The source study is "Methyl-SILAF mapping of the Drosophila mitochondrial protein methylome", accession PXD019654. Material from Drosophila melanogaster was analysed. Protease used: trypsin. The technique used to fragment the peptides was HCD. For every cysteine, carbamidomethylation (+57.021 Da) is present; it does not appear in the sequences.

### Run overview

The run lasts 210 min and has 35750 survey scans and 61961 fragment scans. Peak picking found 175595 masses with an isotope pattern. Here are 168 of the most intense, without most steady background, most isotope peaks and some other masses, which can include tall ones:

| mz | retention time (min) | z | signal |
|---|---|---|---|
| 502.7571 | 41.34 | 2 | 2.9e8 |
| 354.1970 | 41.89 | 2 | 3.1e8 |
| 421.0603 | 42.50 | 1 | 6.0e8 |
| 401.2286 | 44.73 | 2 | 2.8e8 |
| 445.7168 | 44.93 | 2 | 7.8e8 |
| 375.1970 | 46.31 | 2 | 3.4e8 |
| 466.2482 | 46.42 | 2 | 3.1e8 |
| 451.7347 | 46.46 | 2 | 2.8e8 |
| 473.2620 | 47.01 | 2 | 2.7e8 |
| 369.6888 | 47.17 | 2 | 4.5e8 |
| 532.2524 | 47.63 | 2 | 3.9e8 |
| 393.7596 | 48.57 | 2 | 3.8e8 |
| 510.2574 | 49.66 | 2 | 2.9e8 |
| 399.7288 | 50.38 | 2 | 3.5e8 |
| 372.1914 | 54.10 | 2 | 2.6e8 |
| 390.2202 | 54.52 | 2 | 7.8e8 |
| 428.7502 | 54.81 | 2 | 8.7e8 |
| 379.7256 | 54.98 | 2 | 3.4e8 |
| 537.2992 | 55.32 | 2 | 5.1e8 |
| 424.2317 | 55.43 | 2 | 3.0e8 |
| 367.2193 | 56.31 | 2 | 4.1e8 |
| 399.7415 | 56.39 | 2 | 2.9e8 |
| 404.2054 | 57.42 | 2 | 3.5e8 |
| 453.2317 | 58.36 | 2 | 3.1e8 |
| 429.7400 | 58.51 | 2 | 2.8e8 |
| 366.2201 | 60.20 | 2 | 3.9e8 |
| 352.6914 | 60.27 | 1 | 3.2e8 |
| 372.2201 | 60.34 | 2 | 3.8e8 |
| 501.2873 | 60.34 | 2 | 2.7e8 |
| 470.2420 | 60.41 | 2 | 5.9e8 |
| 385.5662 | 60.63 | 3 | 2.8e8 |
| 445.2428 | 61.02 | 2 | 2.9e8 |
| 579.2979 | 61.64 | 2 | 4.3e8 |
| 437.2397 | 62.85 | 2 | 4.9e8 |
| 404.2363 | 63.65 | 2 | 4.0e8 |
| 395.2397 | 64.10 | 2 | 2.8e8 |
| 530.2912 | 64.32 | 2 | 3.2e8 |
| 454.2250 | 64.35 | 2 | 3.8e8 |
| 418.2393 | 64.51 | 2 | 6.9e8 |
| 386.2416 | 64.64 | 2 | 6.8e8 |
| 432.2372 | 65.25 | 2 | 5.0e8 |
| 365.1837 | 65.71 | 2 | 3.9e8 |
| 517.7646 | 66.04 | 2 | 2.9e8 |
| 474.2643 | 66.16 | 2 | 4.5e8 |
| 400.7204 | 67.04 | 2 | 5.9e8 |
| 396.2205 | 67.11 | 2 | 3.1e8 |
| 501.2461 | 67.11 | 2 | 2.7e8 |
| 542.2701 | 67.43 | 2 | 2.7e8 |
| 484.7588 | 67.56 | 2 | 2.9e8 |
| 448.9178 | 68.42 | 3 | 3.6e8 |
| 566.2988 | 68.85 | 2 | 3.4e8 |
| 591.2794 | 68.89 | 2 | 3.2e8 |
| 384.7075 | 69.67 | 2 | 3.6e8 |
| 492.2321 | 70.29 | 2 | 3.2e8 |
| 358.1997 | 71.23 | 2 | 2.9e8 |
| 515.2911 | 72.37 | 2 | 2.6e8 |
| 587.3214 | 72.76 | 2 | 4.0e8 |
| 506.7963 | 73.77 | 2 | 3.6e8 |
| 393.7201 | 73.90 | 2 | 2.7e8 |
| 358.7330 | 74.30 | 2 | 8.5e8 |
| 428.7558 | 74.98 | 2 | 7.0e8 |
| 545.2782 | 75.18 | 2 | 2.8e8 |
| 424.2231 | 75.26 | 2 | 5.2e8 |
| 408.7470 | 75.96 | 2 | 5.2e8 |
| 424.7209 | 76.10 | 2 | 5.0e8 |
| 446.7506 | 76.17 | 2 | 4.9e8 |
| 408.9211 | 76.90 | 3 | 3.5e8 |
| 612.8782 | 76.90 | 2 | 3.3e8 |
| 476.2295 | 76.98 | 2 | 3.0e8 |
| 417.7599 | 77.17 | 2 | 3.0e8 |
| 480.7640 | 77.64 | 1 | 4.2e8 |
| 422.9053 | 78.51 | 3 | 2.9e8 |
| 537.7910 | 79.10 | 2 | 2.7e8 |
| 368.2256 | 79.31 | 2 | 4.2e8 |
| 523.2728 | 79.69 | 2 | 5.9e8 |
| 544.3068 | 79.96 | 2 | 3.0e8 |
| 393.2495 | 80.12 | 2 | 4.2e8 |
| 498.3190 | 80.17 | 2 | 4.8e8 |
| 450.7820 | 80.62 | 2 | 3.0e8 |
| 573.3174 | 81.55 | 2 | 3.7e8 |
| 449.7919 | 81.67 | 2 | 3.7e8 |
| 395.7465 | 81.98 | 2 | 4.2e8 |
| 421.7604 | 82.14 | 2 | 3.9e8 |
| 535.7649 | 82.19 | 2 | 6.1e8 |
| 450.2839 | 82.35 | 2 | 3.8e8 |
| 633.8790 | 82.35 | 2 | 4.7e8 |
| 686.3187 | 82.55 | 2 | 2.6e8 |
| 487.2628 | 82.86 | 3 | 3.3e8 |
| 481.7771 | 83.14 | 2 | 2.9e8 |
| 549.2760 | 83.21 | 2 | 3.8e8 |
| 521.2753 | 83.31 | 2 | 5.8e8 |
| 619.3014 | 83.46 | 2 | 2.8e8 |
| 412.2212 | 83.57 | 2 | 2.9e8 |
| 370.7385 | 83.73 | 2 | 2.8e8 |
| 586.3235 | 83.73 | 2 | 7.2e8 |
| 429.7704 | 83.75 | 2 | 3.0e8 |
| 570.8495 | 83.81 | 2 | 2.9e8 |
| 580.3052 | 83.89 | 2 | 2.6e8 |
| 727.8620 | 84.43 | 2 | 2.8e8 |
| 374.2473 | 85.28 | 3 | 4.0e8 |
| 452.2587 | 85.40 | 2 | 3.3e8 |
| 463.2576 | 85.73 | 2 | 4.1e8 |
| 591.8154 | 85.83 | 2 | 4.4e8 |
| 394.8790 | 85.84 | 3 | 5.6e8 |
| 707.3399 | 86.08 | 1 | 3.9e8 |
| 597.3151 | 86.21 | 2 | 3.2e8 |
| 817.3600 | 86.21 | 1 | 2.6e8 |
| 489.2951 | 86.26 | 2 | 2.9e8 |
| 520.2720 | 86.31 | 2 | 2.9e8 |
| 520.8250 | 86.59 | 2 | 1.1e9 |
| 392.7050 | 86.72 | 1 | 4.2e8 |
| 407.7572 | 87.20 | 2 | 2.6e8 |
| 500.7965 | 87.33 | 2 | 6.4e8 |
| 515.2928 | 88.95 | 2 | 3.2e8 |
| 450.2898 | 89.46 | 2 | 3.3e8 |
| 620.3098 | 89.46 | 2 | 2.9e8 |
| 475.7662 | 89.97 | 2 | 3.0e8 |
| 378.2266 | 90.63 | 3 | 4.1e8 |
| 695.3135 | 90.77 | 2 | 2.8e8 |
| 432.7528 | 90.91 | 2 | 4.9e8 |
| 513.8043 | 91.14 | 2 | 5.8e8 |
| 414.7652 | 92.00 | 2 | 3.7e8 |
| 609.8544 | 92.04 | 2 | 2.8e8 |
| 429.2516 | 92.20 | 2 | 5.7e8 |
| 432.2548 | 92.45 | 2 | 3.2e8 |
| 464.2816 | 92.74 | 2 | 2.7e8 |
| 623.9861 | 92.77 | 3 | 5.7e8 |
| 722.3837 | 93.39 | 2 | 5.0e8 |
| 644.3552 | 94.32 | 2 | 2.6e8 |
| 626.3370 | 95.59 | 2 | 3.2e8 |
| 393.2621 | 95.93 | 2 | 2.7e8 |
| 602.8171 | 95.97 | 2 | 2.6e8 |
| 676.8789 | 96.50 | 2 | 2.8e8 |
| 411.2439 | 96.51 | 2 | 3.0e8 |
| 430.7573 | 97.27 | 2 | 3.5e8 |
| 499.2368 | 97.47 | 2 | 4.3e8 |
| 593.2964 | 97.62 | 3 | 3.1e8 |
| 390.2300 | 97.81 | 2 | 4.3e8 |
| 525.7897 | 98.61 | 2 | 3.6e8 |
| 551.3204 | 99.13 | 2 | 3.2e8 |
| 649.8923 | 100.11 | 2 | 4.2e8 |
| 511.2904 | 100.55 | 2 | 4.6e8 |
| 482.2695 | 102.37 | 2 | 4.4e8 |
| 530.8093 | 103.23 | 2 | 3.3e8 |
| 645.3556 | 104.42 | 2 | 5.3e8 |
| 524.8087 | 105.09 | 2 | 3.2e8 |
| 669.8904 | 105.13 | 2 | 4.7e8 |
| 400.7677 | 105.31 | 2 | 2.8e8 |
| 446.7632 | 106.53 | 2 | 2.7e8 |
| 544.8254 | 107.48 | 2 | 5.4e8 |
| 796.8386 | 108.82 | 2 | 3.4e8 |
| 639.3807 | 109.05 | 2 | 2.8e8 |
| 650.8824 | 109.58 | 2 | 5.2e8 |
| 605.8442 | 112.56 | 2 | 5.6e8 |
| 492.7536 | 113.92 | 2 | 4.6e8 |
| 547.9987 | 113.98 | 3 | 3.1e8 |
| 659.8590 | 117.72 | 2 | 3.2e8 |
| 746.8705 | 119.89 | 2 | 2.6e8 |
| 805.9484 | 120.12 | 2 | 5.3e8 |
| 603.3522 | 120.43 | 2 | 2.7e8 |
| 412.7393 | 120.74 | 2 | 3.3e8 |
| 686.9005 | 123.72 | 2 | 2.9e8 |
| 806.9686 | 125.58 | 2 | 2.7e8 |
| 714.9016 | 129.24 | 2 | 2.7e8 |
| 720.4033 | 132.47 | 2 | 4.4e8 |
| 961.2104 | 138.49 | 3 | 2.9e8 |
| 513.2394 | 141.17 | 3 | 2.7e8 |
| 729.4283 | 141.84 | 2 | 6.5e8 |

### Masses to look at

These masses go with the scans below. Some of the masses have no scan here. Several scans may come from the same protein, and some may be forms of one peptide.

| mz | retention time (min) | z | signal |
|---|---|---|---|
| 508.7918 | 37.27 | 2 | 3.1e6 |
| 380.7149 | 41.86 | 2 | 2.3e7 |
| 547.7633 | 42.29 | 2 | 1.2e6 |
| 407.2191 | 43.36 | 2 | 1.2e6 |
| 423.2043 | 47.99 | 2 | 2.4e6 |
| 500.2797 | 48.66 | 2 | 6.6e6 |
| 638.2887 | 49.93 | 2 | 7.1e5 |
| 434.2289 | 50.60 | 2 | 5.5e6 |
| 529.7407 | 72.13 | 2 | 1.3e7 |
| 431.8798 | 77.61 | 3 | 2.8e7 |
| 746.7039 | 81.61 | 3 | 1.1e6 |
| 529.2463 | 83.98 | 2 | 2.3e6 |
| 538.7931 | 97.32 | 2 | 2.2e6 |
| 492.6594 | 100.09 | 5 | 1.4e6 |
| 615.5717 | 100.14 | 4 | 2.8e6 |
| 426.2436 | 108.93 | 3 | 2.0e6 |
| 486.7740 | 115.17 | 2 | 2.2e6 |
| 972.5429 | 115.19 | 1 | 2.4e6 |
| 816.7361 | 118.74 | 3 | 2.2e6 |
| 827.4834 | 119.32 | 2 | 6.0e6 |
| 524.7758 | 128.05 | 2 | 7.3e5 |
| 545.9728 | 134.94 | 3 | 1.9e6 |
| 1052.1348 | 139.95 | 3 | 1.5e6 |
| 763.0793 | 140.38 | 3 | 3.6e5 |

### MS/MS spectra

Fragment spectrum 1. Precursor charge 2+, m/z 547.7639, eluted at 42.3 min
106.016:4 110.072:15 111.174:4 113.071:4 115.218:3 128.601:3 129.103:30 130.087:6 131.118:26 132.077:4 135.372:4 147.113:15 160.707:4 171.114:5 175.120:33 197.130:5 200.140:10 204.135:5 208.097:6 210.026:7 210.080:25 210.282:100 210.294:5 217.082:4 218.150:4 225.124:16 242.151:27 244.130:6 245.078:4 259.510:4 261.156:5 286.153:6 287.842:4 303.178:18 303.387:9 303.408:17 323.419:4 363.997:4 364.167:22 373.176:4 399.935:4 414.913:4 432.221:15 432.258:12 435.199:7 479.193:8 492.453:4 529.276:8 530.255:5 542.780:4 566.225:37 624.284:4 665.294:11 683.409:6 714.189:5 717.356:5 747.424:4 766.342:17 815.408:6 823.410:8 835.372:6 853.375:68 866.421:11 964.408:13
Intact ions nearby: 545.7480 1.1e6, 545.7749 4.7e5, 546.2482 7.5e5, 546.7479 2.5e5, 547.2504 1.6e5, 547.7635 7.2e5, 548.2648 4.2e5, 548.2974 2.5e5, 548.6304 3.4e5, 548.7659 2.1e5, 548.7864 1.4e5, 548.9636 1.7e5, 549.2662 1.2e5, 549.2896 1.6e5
Matched peaks:
147.113  y1
204.135  y2
364.167  y3
479.193  y4
566.225  y5
665.294  y6
766.342  y7
853.375  y8
242.151  b2
129.103  y1-H2O
130.087  y1-NH3
964.408  y9-NH3
225.124  b2-NH3
Top hit: IQSTVSDCGK - confident
Source protein: Prolyl endopeptidase (Dmel\CG5355, Q9VKW5)

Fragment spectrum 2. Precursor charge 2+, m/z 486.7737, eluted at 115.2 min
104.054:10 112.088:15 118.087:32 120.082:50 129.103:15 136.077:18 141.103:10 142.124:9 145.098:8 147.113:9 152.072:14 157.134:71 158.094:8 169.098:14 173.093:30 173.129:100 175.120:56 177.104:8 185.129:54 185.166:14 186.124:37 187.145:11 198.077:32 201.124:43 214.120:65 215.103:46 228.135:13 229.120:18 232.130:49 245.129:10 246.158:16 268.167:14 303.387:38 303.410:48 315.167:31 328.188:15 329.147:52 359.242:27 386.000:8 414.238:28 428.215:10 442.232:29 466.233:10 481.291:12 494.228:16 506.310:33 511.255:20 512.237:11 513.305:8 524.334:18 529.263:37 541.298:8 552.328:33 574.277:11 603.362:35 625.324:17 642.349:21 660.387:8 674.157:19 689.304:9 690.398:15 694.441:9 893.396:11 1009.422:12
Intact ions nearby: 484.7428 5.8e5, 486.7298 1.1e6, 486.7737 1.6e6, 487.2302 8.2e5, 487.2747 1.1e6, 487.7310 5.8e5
Matched peaks:
118.087  y1
232.130  y2
201.124  b2
315.167  b3
414.238  b4
529.263  b5
642.349  b6
214.120  y2-H2O
215.103  y2-NH3
541.298  y5-H2O
511.255  b5-H2O
512.237  b5-NH3
625.324  b6-NH3
173.129  a2
328.188  internal-VDI
329.147  internal-NVD
442.232  internal-LNVD
Top hit: SLNVDIVNV - confident
Source protein: Prolyl endopeptidase (Dmel\CG5355, Q9VKW5)

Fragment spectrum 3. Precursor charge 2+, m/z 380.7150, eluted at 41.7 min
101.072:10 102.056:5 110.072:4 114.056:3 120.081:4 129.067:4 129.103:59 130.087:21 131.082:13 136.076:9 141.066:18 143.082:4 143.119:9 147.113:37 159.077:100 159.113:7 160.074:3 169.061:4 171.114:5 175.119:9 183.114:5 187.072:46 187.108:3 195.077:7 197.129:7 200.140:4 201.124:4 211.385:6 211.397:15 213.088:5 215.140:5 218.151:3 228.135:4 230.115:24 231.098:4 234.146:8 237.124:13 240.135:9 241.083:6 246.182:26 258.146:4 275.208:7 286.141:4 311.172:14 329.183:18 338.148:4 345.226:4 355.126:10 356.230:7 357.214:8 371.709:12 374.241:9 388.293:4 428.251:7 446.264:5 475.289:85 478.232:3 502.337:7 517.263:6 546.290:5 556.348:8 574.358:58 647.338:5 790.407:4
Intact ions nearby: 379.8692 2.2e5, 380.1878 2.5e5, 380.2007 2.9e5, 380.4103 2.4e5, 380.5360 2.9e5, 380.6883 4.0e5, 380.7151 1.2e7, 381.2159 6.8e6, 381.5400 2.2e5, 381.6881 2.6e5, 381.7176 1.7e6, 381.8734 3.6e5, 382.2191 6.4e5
Matched peaks:
147.113  y1
246.182  y2
374.241  y3
475.289  y4
574.358  y5
187.072  b2
286.141  b3
129.103  y1-H2O
130.087  y1-NH3
356.230  y3-H2O
357.214  y3-NH3
556.348  y5-H2O
169.061  b2-H2O
159.077  a2
258.146  a3
371.709  prec-H2O++
143.119  internal-AV-CO
171.114  internal-AV
183.114  internal-VT-H2O
200.140  internal-QV-CO
201.124  internal-VT
228.135  internal-QV
230.115  internal-TQ
311.172  internal-VTQ-H2O
329.183  internal-VTQ
428.251  internal-VTQV
101.072  Imm-Q
Top hit: DAVTQVK - confident
Source protein: Cathepsin F (CtsF, Q9VN93)

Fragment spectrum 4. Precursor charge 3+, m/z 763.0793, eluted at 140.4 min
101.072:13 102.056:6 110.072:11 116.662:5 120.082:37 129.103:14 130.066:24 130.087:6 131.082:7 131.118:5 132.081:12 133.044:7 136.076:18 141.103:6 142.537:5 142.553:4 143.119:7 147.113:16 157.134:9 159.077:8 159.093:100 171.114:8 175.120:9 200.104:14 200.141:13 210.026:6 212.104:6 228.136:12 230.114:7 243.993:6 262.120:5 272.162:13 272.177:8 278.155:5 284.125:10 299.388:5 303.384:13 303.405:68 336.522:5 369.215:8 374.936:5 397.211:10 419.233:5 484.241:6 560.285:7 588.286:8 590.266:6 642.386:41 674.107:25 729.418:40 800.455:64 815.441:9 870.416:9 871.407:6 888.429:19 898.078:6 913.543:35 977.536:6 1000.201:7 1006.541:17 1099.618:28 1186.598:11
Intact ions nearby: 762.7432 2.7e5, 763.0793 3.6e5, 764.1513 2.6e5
Matched peaks:
147.113  y1
642.386  y6
729.418  y7
800.455  y8
913.543  y9
1099.618  y10
159.077  b2
272.162  b3
588.286  b6
888.429  b10
1186.598  b13
129.103  y1-H2O
130.087  y1-NH3
870.416  b10-H2O
131.082  a2
560.285  a6
143.119  internal-AV-CO
171.114  internal-AV
200.104  internal-AQ
212.104  internal-TAG-H2O
228.136  internal-GAV
230.114  internal-TAG
284.125  internal-PAD
369.215  internal-LASP
397.211  internal-PADL
101.072  Imm-Q
133.044  Imm-C(cam)
159.093  Imm-W
Top hit: SALCGVTAGAVAQWLASPADLVK via the M+2 peak - fairly confident
Source protein: RH64870p (Ucp4A, Q9VX14)

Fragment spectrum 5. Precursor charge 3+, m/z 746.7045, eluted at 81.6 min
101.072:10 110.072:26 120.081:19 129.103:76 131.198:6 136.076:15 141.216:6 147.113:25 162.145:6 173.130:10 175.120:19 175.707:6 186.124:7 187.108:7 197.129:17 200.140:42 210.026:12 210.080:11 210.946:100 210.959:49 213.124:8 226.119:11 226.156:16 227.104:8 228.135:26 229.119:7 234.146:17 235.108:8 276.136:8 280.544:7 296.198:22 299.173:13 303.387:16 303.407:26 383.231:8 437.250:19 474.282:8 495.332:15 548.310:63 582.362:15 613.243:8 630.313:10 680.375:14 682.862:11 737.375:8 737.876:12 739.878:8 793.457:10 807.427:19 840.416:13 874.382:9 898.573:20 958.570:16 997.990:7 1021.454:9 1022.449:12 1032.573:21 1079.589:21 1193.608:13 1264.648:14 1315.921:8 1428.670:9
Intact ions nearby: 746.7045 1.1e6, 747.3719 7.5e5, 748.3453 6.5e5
Matched peaks:
175.120  y1
437.250  y3
680.375  y5
793.457  y6
1079.589  y9
739.878  y12++
630.313  b6
874.382  b8
1021.454  b9
226.119  b2-H2O
227.104  b2-NH3
101.072  Imm-Q
110.072  Imm-H
120.081  Imm-F
136.076  Imm-Y
1022.449  b9 isotope
Top hit: KDESVAEDFHGTQIKDVYR via the M+1 peak - confident
Source protein: Prolyl endopeptidase (Dmel\CG5355, Q9VKW5)

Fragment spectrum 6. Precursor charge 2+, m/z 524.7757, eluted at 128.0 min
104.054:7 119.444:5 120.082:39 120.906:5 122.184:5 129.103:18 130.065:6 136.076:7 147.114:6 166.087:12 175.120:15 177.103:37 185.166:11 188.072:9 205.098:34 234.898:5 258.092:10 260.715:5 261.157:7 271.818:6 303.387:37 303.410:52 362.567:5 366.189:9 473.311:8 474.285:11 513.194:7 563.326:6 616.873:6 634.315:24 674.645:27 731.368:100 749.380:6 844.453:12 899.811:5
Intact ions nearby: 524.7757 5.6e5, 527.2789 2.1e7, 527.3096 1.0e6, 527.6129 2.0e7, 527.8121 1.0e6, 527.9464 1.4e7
Matched peaks:
175.120  y1
474.285  y3
634.315  y4
731.368  y5
366.189  y5++
844.453  y6
205.098  b2
177.103  a2
258.092  internal-PC
120.082  Imm-F
Top hit: GFLPCWIR - confident
Source protein: RH64870p (Ucp4A, Q9VX14)

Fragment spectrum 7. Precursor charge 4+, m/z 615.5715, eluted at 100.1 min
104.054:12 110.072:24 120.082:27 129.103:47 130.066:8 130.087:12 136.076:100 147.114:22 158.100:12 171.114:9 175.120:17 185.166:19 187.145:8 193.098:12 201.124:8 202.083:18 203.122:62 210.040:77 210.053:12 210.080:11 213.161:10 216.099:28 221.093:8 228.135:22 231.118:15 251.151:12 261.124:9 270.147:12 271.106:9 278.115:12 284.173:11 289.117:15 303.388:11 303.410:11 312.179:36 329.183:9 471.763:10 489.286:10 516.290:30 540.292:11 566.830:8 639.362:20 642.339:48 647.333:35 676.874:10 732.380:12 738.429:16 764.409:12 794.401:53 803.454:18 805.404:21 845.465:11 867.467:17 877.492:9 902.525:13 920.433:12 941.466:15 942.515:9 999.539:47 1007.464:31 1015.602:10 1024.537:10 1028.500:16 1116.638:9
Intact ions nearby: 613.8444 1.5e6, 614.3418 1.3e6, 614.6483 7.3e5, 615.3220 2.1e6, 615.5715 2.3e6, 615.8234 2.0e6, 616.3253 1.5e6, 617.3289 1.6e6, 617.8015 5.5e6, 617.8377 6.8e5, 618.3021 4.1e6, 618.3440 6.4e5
Matched peaks:
147.114  y1
284.173  y2
642.339  y5
805.404  y6
920.433  y7
1007.464  y8
764.409  b7
877.492  b8
566.830  b11++
676.874  b13++
129.103  y1-H2O
130.087  y1-NH3
647.333  b6-H2O
639.362  b12-H2O++
278.115  internal-GYG
110.072  Imm-H
120.082  Imm-F
136.076  Imm-Y
Top hit: KNLDHGVLVVGYGVSDYPNFHK via the M+1 peak - fairly confident
Source protein: Cathepsin F (CtsF, Q9VN93)

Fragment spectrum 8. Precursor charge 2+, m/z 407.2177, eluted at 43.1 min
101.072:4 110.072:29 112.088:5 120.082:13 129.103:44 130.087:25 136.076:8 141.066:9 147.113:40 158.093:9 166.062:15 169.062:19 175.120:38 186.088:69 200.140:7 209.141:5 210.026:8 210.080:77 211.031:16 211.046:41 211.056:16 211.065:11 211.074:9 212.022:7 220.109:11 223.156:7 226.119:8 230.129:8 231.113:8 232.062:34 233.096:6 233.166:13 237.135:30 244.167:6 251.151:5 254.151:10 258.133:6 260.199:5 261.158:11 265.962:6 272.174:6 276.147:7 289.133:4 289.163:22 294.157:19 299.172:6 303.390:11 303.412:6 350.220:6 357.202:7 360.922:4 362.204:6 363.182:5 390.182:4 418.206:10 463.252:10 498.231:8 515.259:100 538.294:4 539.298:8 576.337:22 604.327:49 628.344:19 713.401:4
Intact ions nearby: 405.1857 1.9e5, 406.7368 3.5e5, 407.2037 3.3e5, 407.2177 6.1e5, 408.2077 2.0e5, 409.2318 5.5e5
Matched peaks:
175.120  y1
289.163  y2
418.206  y3
515.259  y4
258.133  y4++
628.344  y5
186.088  b2
299.172  b3
498.231  y4-NH3
363.182  y6-NH3++
169.062  b2-NH3
158.093  a2
112.088  Imm-R-NH3
Top hit: ANLPENR - confident
Source protein: Purple acid phosphatase (Dmel\CG1637, Q9VZ58)

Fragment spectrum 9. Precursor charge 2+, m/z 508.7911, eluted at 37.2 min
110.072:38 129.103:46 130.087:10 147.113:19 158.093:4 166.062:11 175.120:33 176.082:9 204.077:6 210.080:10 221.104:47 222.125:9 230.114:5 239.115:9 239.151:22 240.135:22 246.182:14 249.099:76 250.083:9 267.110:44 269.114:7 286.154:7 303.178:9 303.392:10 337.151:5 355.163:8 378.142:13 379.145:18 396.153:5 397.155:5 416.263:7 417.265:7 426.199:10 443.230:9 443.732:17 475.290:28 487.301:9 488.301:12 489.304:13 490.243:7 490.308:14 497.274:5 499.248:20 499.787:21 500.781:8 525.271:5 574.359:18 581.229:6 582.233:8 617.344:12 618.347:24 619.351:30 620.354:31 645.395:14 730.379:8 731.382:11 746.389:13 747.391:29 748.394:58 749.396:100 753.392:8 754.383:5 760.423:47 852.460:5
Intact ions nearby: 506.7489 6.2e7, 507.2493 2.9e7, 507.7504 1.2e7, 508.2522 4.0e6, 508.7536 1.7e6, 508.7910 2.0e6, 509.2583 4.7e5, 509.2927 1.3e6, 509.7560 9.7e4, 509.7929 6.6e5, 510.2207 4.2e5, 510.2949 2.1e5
Against scan 3, this peptide measures about 256.15 Da heavier. Shared peaks include scan 3's y1, y2, y4 and y5. Shifted by that mass: scan 3's b2 to 443.230 (b4 here).
Matched peaks:
147.113  y1
246.182  y2
475.290  y4
574.359  y5
645.395  y6
760.423  y7
443.230  b4
129.103  y1-H2O
130.087  y1-NH3
239.151  b2-H2O
240.135  b2-NH3
355.163  b3-NH3
426.199  b4-NH3
525.271  b5-NH3
753.392  b7-H2O
754.383  b7-NH3
852.460  b8-H2O
499.787  prec-H2O++
Top hit: QKDAVTQVK - confident
Source protein: Cathepsin F (CtsF, Q9VN93)

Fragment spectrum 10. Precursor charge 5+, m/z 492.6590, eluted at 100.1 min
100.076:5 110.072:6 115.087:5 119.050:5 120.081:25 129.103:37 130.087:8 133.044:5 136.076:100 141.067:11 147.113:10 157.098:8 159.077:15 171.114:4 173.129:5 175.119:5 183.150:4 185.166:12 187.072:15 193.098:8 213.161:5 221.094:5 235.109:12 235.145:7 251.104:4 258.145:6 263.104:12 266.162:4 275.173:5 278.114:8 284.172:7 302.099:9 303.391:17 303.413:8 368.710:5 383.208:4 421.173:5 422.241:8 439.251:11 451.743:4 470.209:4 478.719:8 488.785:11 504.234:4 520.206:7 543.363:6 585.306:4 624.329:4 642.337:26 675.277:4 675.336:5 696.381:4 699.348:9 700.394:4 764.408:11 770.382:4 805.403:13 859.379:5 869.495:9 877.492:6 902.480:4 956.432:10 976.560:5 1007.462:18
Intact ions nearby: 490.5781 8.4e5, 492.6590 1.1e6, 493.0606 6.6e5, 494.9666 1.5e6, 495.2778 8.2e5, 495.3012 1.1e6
Matched peaks:
147.113  y1
284.172  y2
642.337  y5
805.403  y6
1007.462  y8
504.234  y8++
764.408  b7
877.492  b8
439.251  b8++
976.560  b9
488.785  b9++
129.103  y1-H2O
130.087  y1-NH3
266.162  y2-H2O
157.098  internal-GV
185.166  internal-VL-CO
193.098  internal-GY-CO
213.161  internal-VL
221.094  internal-GY
278.114  internal-GYG
110.072  Imm-H
120.081  Imm-F
136.076  Imm-Y
Top hit: KNLDHGVLVVGYGVSDYPNFHK via the M+1 peak - fairly confident
Source protein: Cathepsin F (CtsF, Q9VN93)

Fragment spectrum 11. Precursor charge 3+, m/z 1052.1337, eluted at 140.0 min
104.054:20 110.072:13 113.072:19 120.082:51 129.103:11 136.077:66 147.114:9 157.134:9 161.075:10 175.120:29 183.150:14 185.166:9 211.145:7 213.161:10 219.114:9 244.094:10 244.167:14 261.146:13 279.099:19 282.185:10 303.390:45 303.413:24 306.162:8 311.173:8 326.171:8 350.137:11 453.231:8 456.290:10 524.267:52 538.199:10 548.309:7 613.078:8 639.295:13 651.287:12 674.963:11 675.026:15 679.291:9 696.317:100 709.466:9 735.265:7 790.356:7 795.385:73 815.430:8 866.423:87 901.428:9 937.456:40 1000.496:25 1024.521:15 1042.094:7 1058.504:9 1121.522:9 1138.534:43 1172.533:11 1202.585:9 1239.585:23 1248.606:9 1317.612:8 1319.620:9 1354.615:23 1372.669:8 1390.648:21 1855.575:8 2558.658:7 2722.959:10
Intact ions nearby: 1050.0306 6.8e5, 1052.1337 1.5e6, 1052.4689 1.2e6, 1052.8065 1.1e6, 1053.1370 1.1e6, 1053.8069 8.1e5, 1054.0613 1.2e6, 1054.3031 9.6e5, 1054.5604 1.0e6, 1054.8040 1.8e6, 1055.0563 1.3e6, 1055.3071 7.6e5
Matched peaks:
175.120  y1
306.162  y2
453.231  y3
524.267  y4
639.295  y5
696.317  y6
795.385  y7
866.423  y8
937.456  y9
1138.534  y11
1239.585  y12
1354.615  y13
538.199  b5
651.287  b6
901.428  b8
1000.496  b9
1319.620  b12
1390.648  b13
679.291  y6-NH3
161.075  a2
219.114  internal-FA
244.094  internal-GDA
279.099  internal-YD
350.137  internal-YDA
104.054  Imm-M
110.072  Imm-H
120.082  Imm-F
136.077  Imm-Y
Top hit: GMYDAIIHVGDFAYDMDTSNAAVGDAFMR via the M+1 peak - confident
Source protein: Purple acid phosphatase (Dmel\CG1637, Q9VZ58)

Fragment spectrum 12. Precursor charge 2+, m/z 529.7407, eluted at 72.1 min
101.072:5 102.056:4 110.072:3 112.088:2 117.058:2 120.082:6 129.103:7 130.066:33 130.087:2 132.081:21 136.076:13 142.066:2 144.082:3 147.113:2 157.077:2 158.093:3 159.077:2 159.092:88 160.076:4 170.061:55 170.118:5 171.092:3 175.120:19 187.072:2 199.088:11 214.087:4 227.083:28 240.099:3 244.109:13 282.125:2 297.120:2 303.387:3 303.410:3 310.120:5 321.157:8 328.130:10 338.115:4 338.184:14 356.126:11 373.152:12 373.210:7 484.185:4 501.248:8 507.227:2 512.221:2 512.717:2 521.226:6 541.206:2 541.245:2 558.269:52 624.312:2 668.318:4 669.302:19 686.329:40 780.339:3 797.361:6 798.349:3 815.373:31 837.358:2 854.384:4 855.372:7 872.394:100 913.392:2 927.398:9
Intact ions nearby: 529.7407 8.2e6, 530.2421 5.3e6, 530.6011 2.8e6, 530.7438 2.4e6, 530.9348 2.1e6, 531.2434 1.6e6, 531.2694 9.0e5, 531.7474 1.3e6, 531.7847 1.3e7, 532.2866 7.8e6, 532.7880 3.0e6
Matched peaks:
175.120  y1
338.184  y2
501.248  y3
558.269  y4
686.329  y5
815.373  y6
872.394  y7
244.109  b2
373.152  b3
158.093  y1-NH3
321.157  y2-NH3
541.245  y4-NH3
669.302  y5-NH3
797.361  y6-H2O
798.349  y6-NH3
854.384  y7-H2O
855.372  y7-NH3
484.185  b4-NH3
541.206  b5-NH3
521.226  prec-NH3++
159.077  internal-GE-CO
187.072  internal-GE
101.072  Imm-Q
102.056  Imm-E
112.088  Imm-R-NH3
136.076  Imm-Y
159.092  Imm-W
Top hit: WGEQGYYR - confident
Source protein: Cathepsin F (CtsF, Q9VN93)

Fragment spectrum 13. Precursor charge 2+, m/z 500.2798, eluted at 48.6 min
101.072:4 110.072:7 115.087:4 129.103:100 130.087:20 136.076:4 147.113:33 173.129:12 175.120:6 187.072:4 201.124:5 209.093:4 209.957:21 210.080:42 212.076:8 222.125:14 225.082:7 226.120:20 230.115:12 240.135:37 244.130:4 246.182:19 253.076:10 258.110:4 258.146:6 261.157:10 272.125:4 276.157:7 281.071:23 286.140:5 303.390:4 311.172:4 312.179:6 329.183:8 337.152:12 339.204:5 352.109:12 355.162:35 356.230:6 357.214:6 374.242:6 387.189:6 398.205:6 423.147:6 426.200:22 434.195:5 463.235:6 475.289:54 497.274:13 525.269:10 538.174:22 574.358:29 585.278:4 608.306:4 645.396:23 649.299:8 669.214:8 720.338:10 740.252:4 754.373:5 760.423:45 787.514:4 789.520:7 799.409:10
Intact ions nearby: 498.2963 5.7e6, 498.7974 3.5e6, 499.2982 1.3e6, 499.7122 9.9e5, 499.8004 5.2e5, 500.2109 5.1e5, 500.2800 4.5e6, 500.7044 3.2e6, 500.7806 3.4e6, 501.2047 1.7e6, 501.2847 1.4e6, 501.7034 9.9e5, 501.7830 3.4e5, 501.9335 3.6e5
Against scan 9, the neutral mass is about 17.02 Da lighter. Recurring here: that scan's y1, y2, y4, y5, y6 and y7. Moved by the same mass: scan 9's b4 to 426.200.
Matched peaks:
147.113  y1
246.182  y2
374.242  y3
475.289  y4
574.358  y5
645.396  y6
760.423  y7
240.135  b2
355.162  b3
426.200  b4
525.269  b5
754.373  b7
129.103  y1-H2O
130.087  y1-NH3
356.230  y3-H2O
357.214  y3-NH3
222.125  b2-H2O
337.152  b3-H2O
608.306  b6-H2O
398.205  a4
497.274  a5
173.129  internal-VT-CO
187.072  internal-DA
201.124  internal-VT
230.115  internal-TQ
244.130  internal-KD
286.140  internal-DAV
311.172  internal-VTQ-H2O
329.183  internal-VTQ
387.189  internal-DAVT
101.072  Imm-Q
Top hit: (pyro)-QKDAVTQVK - confident
Source protein: Cathepsin F (CtsF, Q9VN93)

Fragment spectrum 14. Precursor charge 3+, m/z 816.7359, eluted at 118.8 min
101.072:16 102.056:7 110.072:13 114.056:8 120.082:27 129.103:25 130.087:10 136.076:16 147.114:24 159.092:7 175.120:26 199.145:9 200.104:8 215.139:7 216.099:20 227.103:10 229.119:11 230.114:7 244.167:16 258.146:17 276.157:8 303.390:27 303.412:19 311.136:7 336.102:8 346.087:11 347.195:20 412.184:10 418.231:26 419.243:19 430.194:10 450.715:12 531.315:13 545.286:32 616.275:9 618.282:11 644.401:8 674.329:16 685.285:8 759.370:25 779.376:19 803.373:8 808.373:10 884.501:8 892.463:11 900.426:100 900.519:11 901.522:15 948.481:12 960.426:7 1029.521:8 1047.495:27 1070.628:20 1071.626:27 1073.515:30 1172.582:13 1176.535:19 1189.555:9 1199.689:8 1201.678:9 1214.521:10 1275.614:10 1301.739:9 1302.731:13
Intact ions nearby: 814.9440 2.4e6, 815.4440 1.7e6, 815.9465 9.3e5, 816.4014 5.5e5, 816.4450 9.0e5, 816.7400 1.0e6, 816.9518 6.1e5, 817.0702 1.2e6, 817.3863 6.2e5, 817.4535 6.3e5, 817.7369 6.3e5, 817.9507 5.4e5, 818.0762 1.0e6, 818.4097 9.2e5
Matched peaks:
175.120  y1
545.286  y4
674.329  y5
803.373  y6
900.426  y7
450.715  y7++
1047.495  y8
1176.535  y9
1275.614  y10
430.194  b8++
960.426  b9
1073.515  b10
1172.582  b11
129.103  a2
258.146  a3
101.072  Imm-Q
102.056  Imm-E
120.082  Imm-F
159.092  Imm-W
Top hit: VGESQDKDTLVVEFPEEPSWR via the M+1 peak - confident
Source protein: Prolyl endopeptidase (Dmel\CG5355, Q9VKW5)

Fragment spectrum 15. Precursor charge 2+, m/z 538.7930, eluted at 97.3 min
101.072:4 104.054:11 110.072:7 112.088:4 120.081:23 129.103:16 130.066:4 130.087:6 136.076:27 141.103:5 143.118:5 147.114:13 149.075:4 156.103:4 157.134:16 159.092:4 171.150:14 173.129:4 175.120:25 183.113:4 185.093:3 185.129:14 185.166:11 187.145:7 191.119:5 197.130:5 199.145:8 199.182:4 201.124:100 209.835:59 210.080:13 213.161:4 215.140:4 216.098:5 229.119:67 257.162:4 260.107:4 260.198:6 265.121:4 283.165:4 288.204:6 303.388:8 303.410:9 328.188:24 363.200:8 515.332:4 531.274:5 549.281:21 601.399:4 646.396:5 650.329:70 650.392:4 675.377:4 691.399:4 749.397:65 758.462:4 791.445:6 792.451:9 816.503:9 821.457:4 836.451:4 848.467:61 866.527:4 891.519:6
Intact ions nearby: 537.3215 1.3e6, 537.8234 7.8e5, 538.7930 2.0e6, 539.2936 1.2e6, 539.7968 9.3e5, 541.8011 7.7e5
Matched peaks:
175.120  y1
363.200  y3
549.281  y4
650.329  y5
749.397  y6
848.467  y7
229.119  b2
328.188  b3
531.274  y4-H2O
201.124  a2
171.150  internal-VV-CO
185.166  internal-IV-CO
199.145  internal-VV
213.161  internal-IV
112.088  Imm-R-NH3
159.092  Imm-W
Top hit: DIVVTWSTR - confident
Source protein: Purple acid phosphatase (Dmel\CG1637, Q9VZ58)

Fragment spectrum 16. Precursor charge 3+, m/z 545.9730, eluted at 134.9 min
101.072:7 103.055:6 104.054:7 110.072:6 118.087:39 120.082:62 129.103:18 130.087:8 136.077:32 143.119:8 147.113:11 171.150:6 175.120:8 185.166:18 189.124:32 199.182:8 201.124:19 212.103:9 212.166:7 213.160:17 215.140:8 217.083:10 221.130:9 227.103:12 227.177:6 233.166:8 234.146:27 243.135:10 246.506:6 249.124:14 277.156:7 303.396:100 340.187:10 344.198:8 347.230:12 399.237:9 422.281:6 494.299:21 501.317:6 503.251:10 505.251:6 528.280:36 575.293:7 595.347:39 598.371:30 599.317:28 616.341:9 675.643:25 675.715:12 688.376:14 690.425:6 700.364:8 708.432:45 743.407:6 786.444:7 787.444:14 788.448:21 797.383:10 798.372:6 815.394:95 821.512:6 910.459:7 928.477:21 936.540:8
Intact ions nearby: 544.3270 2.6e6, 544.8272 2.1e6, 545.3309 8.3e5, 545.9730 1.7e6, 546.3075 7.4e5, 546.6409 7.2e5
Matched peaks:
147.113  y1
234.146  y2
347.230  y3
494.299  y4
595.347  y5
708.432  y6
821.512  y7
936.540  y8
399.237  b3
528.280  b4
599.317  b5
700.364  b6
815.394  b7
928.477  b8
129.103  y1-H2O
130.087  y1-NH3
690.425  y6-H2O
797.383  b7-H2O
798.372  b7-NH3
910.459  b8-H2O
199.182  internal-IL-CO
201.124  internal-LS
215.140  internal-LT
217.083  internal-TD
221.130  internal-TF-CO
227.177  internal-IL
243.135  internal-IE
249.124  internal-TF
120.082  Imm-F
Top hit: RIEEATDILTFLSK - confident
Source protein: Prolyl endopeptidase (Dmel\CG5355, Q9VKW5)

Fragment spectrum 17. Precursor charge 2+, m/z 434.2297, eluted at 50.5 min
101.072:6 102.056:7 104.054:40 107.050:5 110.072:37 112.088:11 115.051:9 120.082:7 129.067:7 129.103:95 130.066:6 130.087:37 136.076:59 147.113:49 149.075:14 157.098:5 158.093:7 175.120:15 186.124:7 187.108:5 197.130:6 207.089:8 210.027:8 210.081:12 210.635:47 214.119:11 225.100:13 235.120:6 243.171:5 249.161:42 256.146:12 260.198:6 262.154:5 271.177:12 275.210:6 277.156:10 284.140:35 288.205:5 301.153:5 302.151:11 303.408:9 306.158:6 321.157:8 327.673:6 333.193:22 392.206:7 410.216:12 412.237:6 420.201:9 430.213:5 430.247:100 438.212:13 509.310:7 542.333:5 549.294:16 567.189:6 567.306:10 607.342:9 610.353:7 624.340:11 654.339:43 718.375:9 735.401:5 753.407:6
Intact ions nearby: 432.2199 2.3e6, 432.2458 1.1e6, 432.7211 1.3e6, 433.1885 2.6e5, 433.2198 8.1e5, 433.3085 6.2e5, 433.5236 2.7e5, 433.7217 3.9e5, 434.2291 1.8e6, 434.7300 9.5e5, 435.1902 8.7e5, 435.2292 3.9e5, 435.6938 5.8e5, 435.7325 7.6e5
Matched peaks:
147.113  y1
333.193  y2
430.247  y3
567.306  y4
654.339  y5
327.673  y5++
753.407  y6
115.051  b2
214.119  b3
301.153  b4
438.212  b5
129.103  y1-H2O
130.087  y1-NH3
412.237  y3-H2O
549.294  y4-H2O
735.401  y6-H2O
420.201  b5-H2O
186.124  a3
410.216  a5
110.072  Imm-H
Top hit: GGVSHPWK - confident
Source protein: Cathepsin F (CtsF, Q9VN93)

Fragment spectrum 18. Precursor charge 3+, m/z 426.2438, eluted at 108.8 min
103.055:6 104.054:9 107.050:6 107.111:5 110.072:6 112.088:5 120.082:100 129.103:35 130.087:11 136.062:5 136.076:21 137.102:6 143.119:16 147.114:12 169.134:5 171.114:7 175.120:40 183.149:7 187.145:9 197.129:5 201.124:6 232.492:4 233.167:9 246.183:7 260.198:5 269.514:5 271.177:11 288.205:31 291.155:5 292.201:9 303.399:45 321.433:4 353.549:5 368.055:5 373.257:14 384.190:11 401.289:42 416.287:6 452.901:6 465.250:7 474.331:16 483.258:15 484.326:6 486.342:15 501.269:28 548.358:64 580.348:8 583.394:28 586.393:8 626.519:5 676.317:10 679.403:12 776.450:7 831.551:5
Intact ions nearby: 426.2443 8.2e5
Matched peaks:
175.120  y1
288.205  y2
401.289  y3
548.358  y4
679.403  y5
776.450  y6
501.269  b5
271.177  y2-NH3
384.190  b4-H2O
483.258  b5-H2O
291.155  b6-NH3++
169.134  internal-VP-CO
197.129  internal-VP
104.054  Imm-M
112.088  Imm-R-NH3
120.082  Imm-F
Top hit: DGTKVPMFIIR - confident
Source protein: Prolyl endopeptidase (Dmel\CG5355, Q9VKW5)

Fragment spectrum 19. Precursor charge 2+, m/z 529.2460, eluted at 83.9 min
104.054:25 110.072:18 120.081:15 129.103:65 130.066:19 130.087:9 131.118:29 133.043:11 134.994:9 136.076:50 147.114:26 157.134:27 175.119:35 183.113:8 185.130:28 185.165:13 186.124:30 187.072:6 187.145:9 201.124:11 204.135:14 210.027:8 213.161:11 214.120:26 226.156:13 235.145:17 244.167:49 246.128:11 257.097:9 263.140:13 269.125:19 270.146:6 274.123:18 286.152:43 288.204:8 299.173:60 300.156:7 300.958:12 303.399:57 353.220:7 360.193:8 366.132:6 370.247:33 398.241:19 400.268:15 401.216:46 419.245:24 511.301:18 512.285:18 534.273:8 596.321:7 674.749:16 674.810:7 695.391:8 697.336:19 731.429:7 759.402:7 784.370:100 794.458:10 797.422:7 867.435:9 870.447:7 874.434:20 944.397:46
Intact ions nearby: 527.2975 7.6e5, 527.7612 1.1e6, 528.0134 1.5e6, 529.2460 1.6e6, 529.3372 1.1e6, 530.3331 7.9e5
Matched peaks:
175.119  y1
419.245  y3
534.273  y4
697.336  y5
784.370  y6
944.397  y7
274.123  b2
246.128  a2
366.132  internal-SYD
104.054  Imm-M
133.043  Imm-C(cam)
136.076  Imm-Y
Top hit: ICSYDLMR - confident
Source protein: RH64870p (Ucp4A, Q9VX14)

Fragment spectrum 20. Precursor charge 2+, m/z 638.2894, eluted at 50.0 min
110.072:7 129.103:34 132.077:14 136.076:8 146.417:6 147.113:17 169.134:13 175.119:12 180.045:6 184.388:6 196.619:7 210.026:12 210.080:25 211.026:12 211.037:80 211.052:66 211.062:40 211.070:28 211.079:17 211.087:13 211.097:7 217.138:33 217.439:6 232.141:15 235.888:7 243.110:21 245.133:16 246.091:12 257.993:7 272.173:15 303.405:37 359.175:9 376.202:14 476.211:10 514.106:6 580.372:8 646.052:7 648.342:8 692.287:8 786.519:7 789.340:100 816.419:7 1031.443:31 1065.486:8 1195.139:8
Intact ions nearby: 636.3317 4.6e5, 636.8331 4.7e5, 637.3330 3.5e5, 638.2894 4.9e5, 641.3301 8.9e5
Matched peaks:
175.119  y1
232.141  y2
476.211  y4
692.287  y6
789.340  y7
1031.443  y9
245.133  b2
359.175  b3
217.138  a2
Top hit: IMNQPTDEN(deam)GR - confident
Source protein: RH64870p (Ucp4A, Q9VX14)

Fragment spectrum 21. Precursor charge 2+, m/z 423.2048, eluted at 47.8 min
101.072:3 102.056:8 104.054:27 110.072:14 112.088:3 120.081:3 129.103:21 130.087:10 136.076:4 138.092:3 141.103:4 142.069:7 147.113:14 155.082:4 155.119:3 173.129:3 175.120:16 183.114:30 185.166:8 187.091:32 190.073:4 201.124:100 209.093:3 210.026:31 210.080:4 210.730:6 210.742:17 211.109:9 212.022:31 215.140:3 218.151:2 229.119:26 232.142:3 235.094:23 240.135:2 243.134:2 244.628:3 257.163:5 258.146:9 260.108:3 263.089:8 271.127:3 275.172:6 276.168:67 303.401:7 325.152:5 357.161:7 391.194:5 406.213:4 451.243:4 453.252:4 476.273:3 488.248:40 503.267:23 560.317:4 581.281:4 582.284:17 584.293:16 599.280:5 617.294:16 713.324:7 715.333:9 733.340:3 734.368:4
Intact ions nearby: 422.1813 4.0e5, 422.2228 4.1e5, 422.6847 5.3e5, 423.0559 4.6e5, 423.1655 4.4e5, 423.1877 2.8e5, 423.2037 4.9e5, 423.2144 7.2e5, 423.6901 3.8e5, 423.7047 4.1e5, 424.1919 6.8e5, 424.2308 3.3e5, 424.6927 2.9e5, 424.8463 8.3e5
Matched peaks:
175.120  y1
276.168  y2
391.194  y3
488.248  y4
244.628  y4++
617.294  y5
229.119  b2
599.280  y5-H2O
211.109  b2-H2O
201.124  a2
102.056  Imm-E
112.088  Imm-R-NH3
Top hit: DLEPDTR - confident
Source protein: Purple acid phosphatase (Dmel\CG1637, Q9VZ58)

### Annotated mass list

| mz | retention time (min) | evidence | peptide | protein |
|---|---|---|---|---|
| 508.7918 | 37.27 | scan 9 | QKDAVTQVK | CtsF |
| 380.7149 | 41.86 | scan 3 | DAVTQVK | CtsF |
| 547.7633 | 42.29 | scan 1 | IQSTVSDCGK | Prolyl endopeptidase (Q9VKW5) |
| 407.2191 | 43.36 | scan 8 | ANLPENR | Purple acid phosphatase (Q9VZ58) |
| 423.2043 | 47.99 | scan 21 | DLEPDTR | Purple acid phosphatase (Q9VZ58) |
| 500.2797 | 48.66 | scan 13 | (pyro)-QKDAVTQVK | CtsF |
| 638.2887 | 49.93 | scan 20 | IMNQPTDEN(deam)GR | Ucp4A |
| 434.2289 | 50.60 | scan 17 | GGVSHPWK | CtsF |
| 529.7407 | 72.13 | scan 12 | WGEQGYYR | CtsF |
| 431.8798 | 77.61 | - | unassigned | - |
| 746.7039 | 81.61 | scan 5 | KDESVAEDFHGTQIKDVYR via the M+1 peak | Prolyl endopeptidase (Q9VKW5) |
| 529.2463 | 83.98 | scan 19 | ICSYDLMR | Ucp4A |
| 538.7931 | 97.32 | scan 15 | DIVVTWSTR | Purple acid phosphatase (Q9VZ58) |
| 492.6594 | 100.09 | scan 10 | KNLDHGVLVVGYGVSDYPNFHK via the M+1 peak | CtsF |
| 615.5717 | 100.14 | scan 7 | KNLDHGVLVVGYGVSDYPNFHK via the M+1 peak | CtsF |
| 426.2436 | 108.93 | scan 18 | DGTKVPMFIIR | Prolyl endopeptidase (Q9VKW5) |
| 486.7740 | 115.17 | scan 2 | SLNVDIVNV | Prolyl endopeptidase (Q9VKW5) |
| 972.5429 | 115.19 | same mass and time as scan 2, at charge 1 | SLNVDIVNV | Prolyl endopeptidase (Q9VKW5) |
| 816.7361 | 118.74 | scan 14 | VGESQDKDTLVVEFPEEPSWR via the M+1 peak | Prolyl endopeptidase (Q9VKW5) |
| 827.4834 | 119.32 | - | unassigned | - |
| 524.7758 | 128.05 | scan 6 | GFLPCWIR | Ucp4A |
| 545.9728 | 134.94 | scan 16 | RIEEATDILTFLSK | Prolyl endopeptidase (Q9VKW5) |
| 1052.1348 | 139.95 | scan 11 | GMYDAIIHVGDFAYDMDTSNAAVGDAFMR via the M+1 peak | Purple acid phosphatase (Q9VZ58) |
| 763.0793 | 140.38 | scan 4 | SALCGVTAGAVAQWLASPADLVK via the M+2 peak | Ucp4A |

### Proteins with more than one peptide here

- Scans 1, 2, 5, 14, 16 and 18: 6 peptides of Prolyl endopeptidase (Dmel\CG5355, Q9VKW5). These scans cover residues 55-73, 261-291, 492-502 and 734-756 of its 756 residues.
- Scans 3, 7, 9, 10, 12, 13 and 17: 5 peptides of Cathepsin F (CtsF, Q9VN93). These scans cover residues 402-410, 538-545, 551-572 and 587-594 of its 614 residues.
- Scans 4, 6, 19 and 20: 4 peptides of RH64870p (Ucp4A, Q9VX14). These scans cover residues 124-131, 147-169, 273-283 and 309-316 of its 340 residues.
- Scans 8, 11, 15 and 21: 4 peptides of Purple acid phosphatase (Dmel\CG1637, Q9VZ58). These scans cover residues 51-59, 107-113, 167-195 and 278-284 of its 450 residues.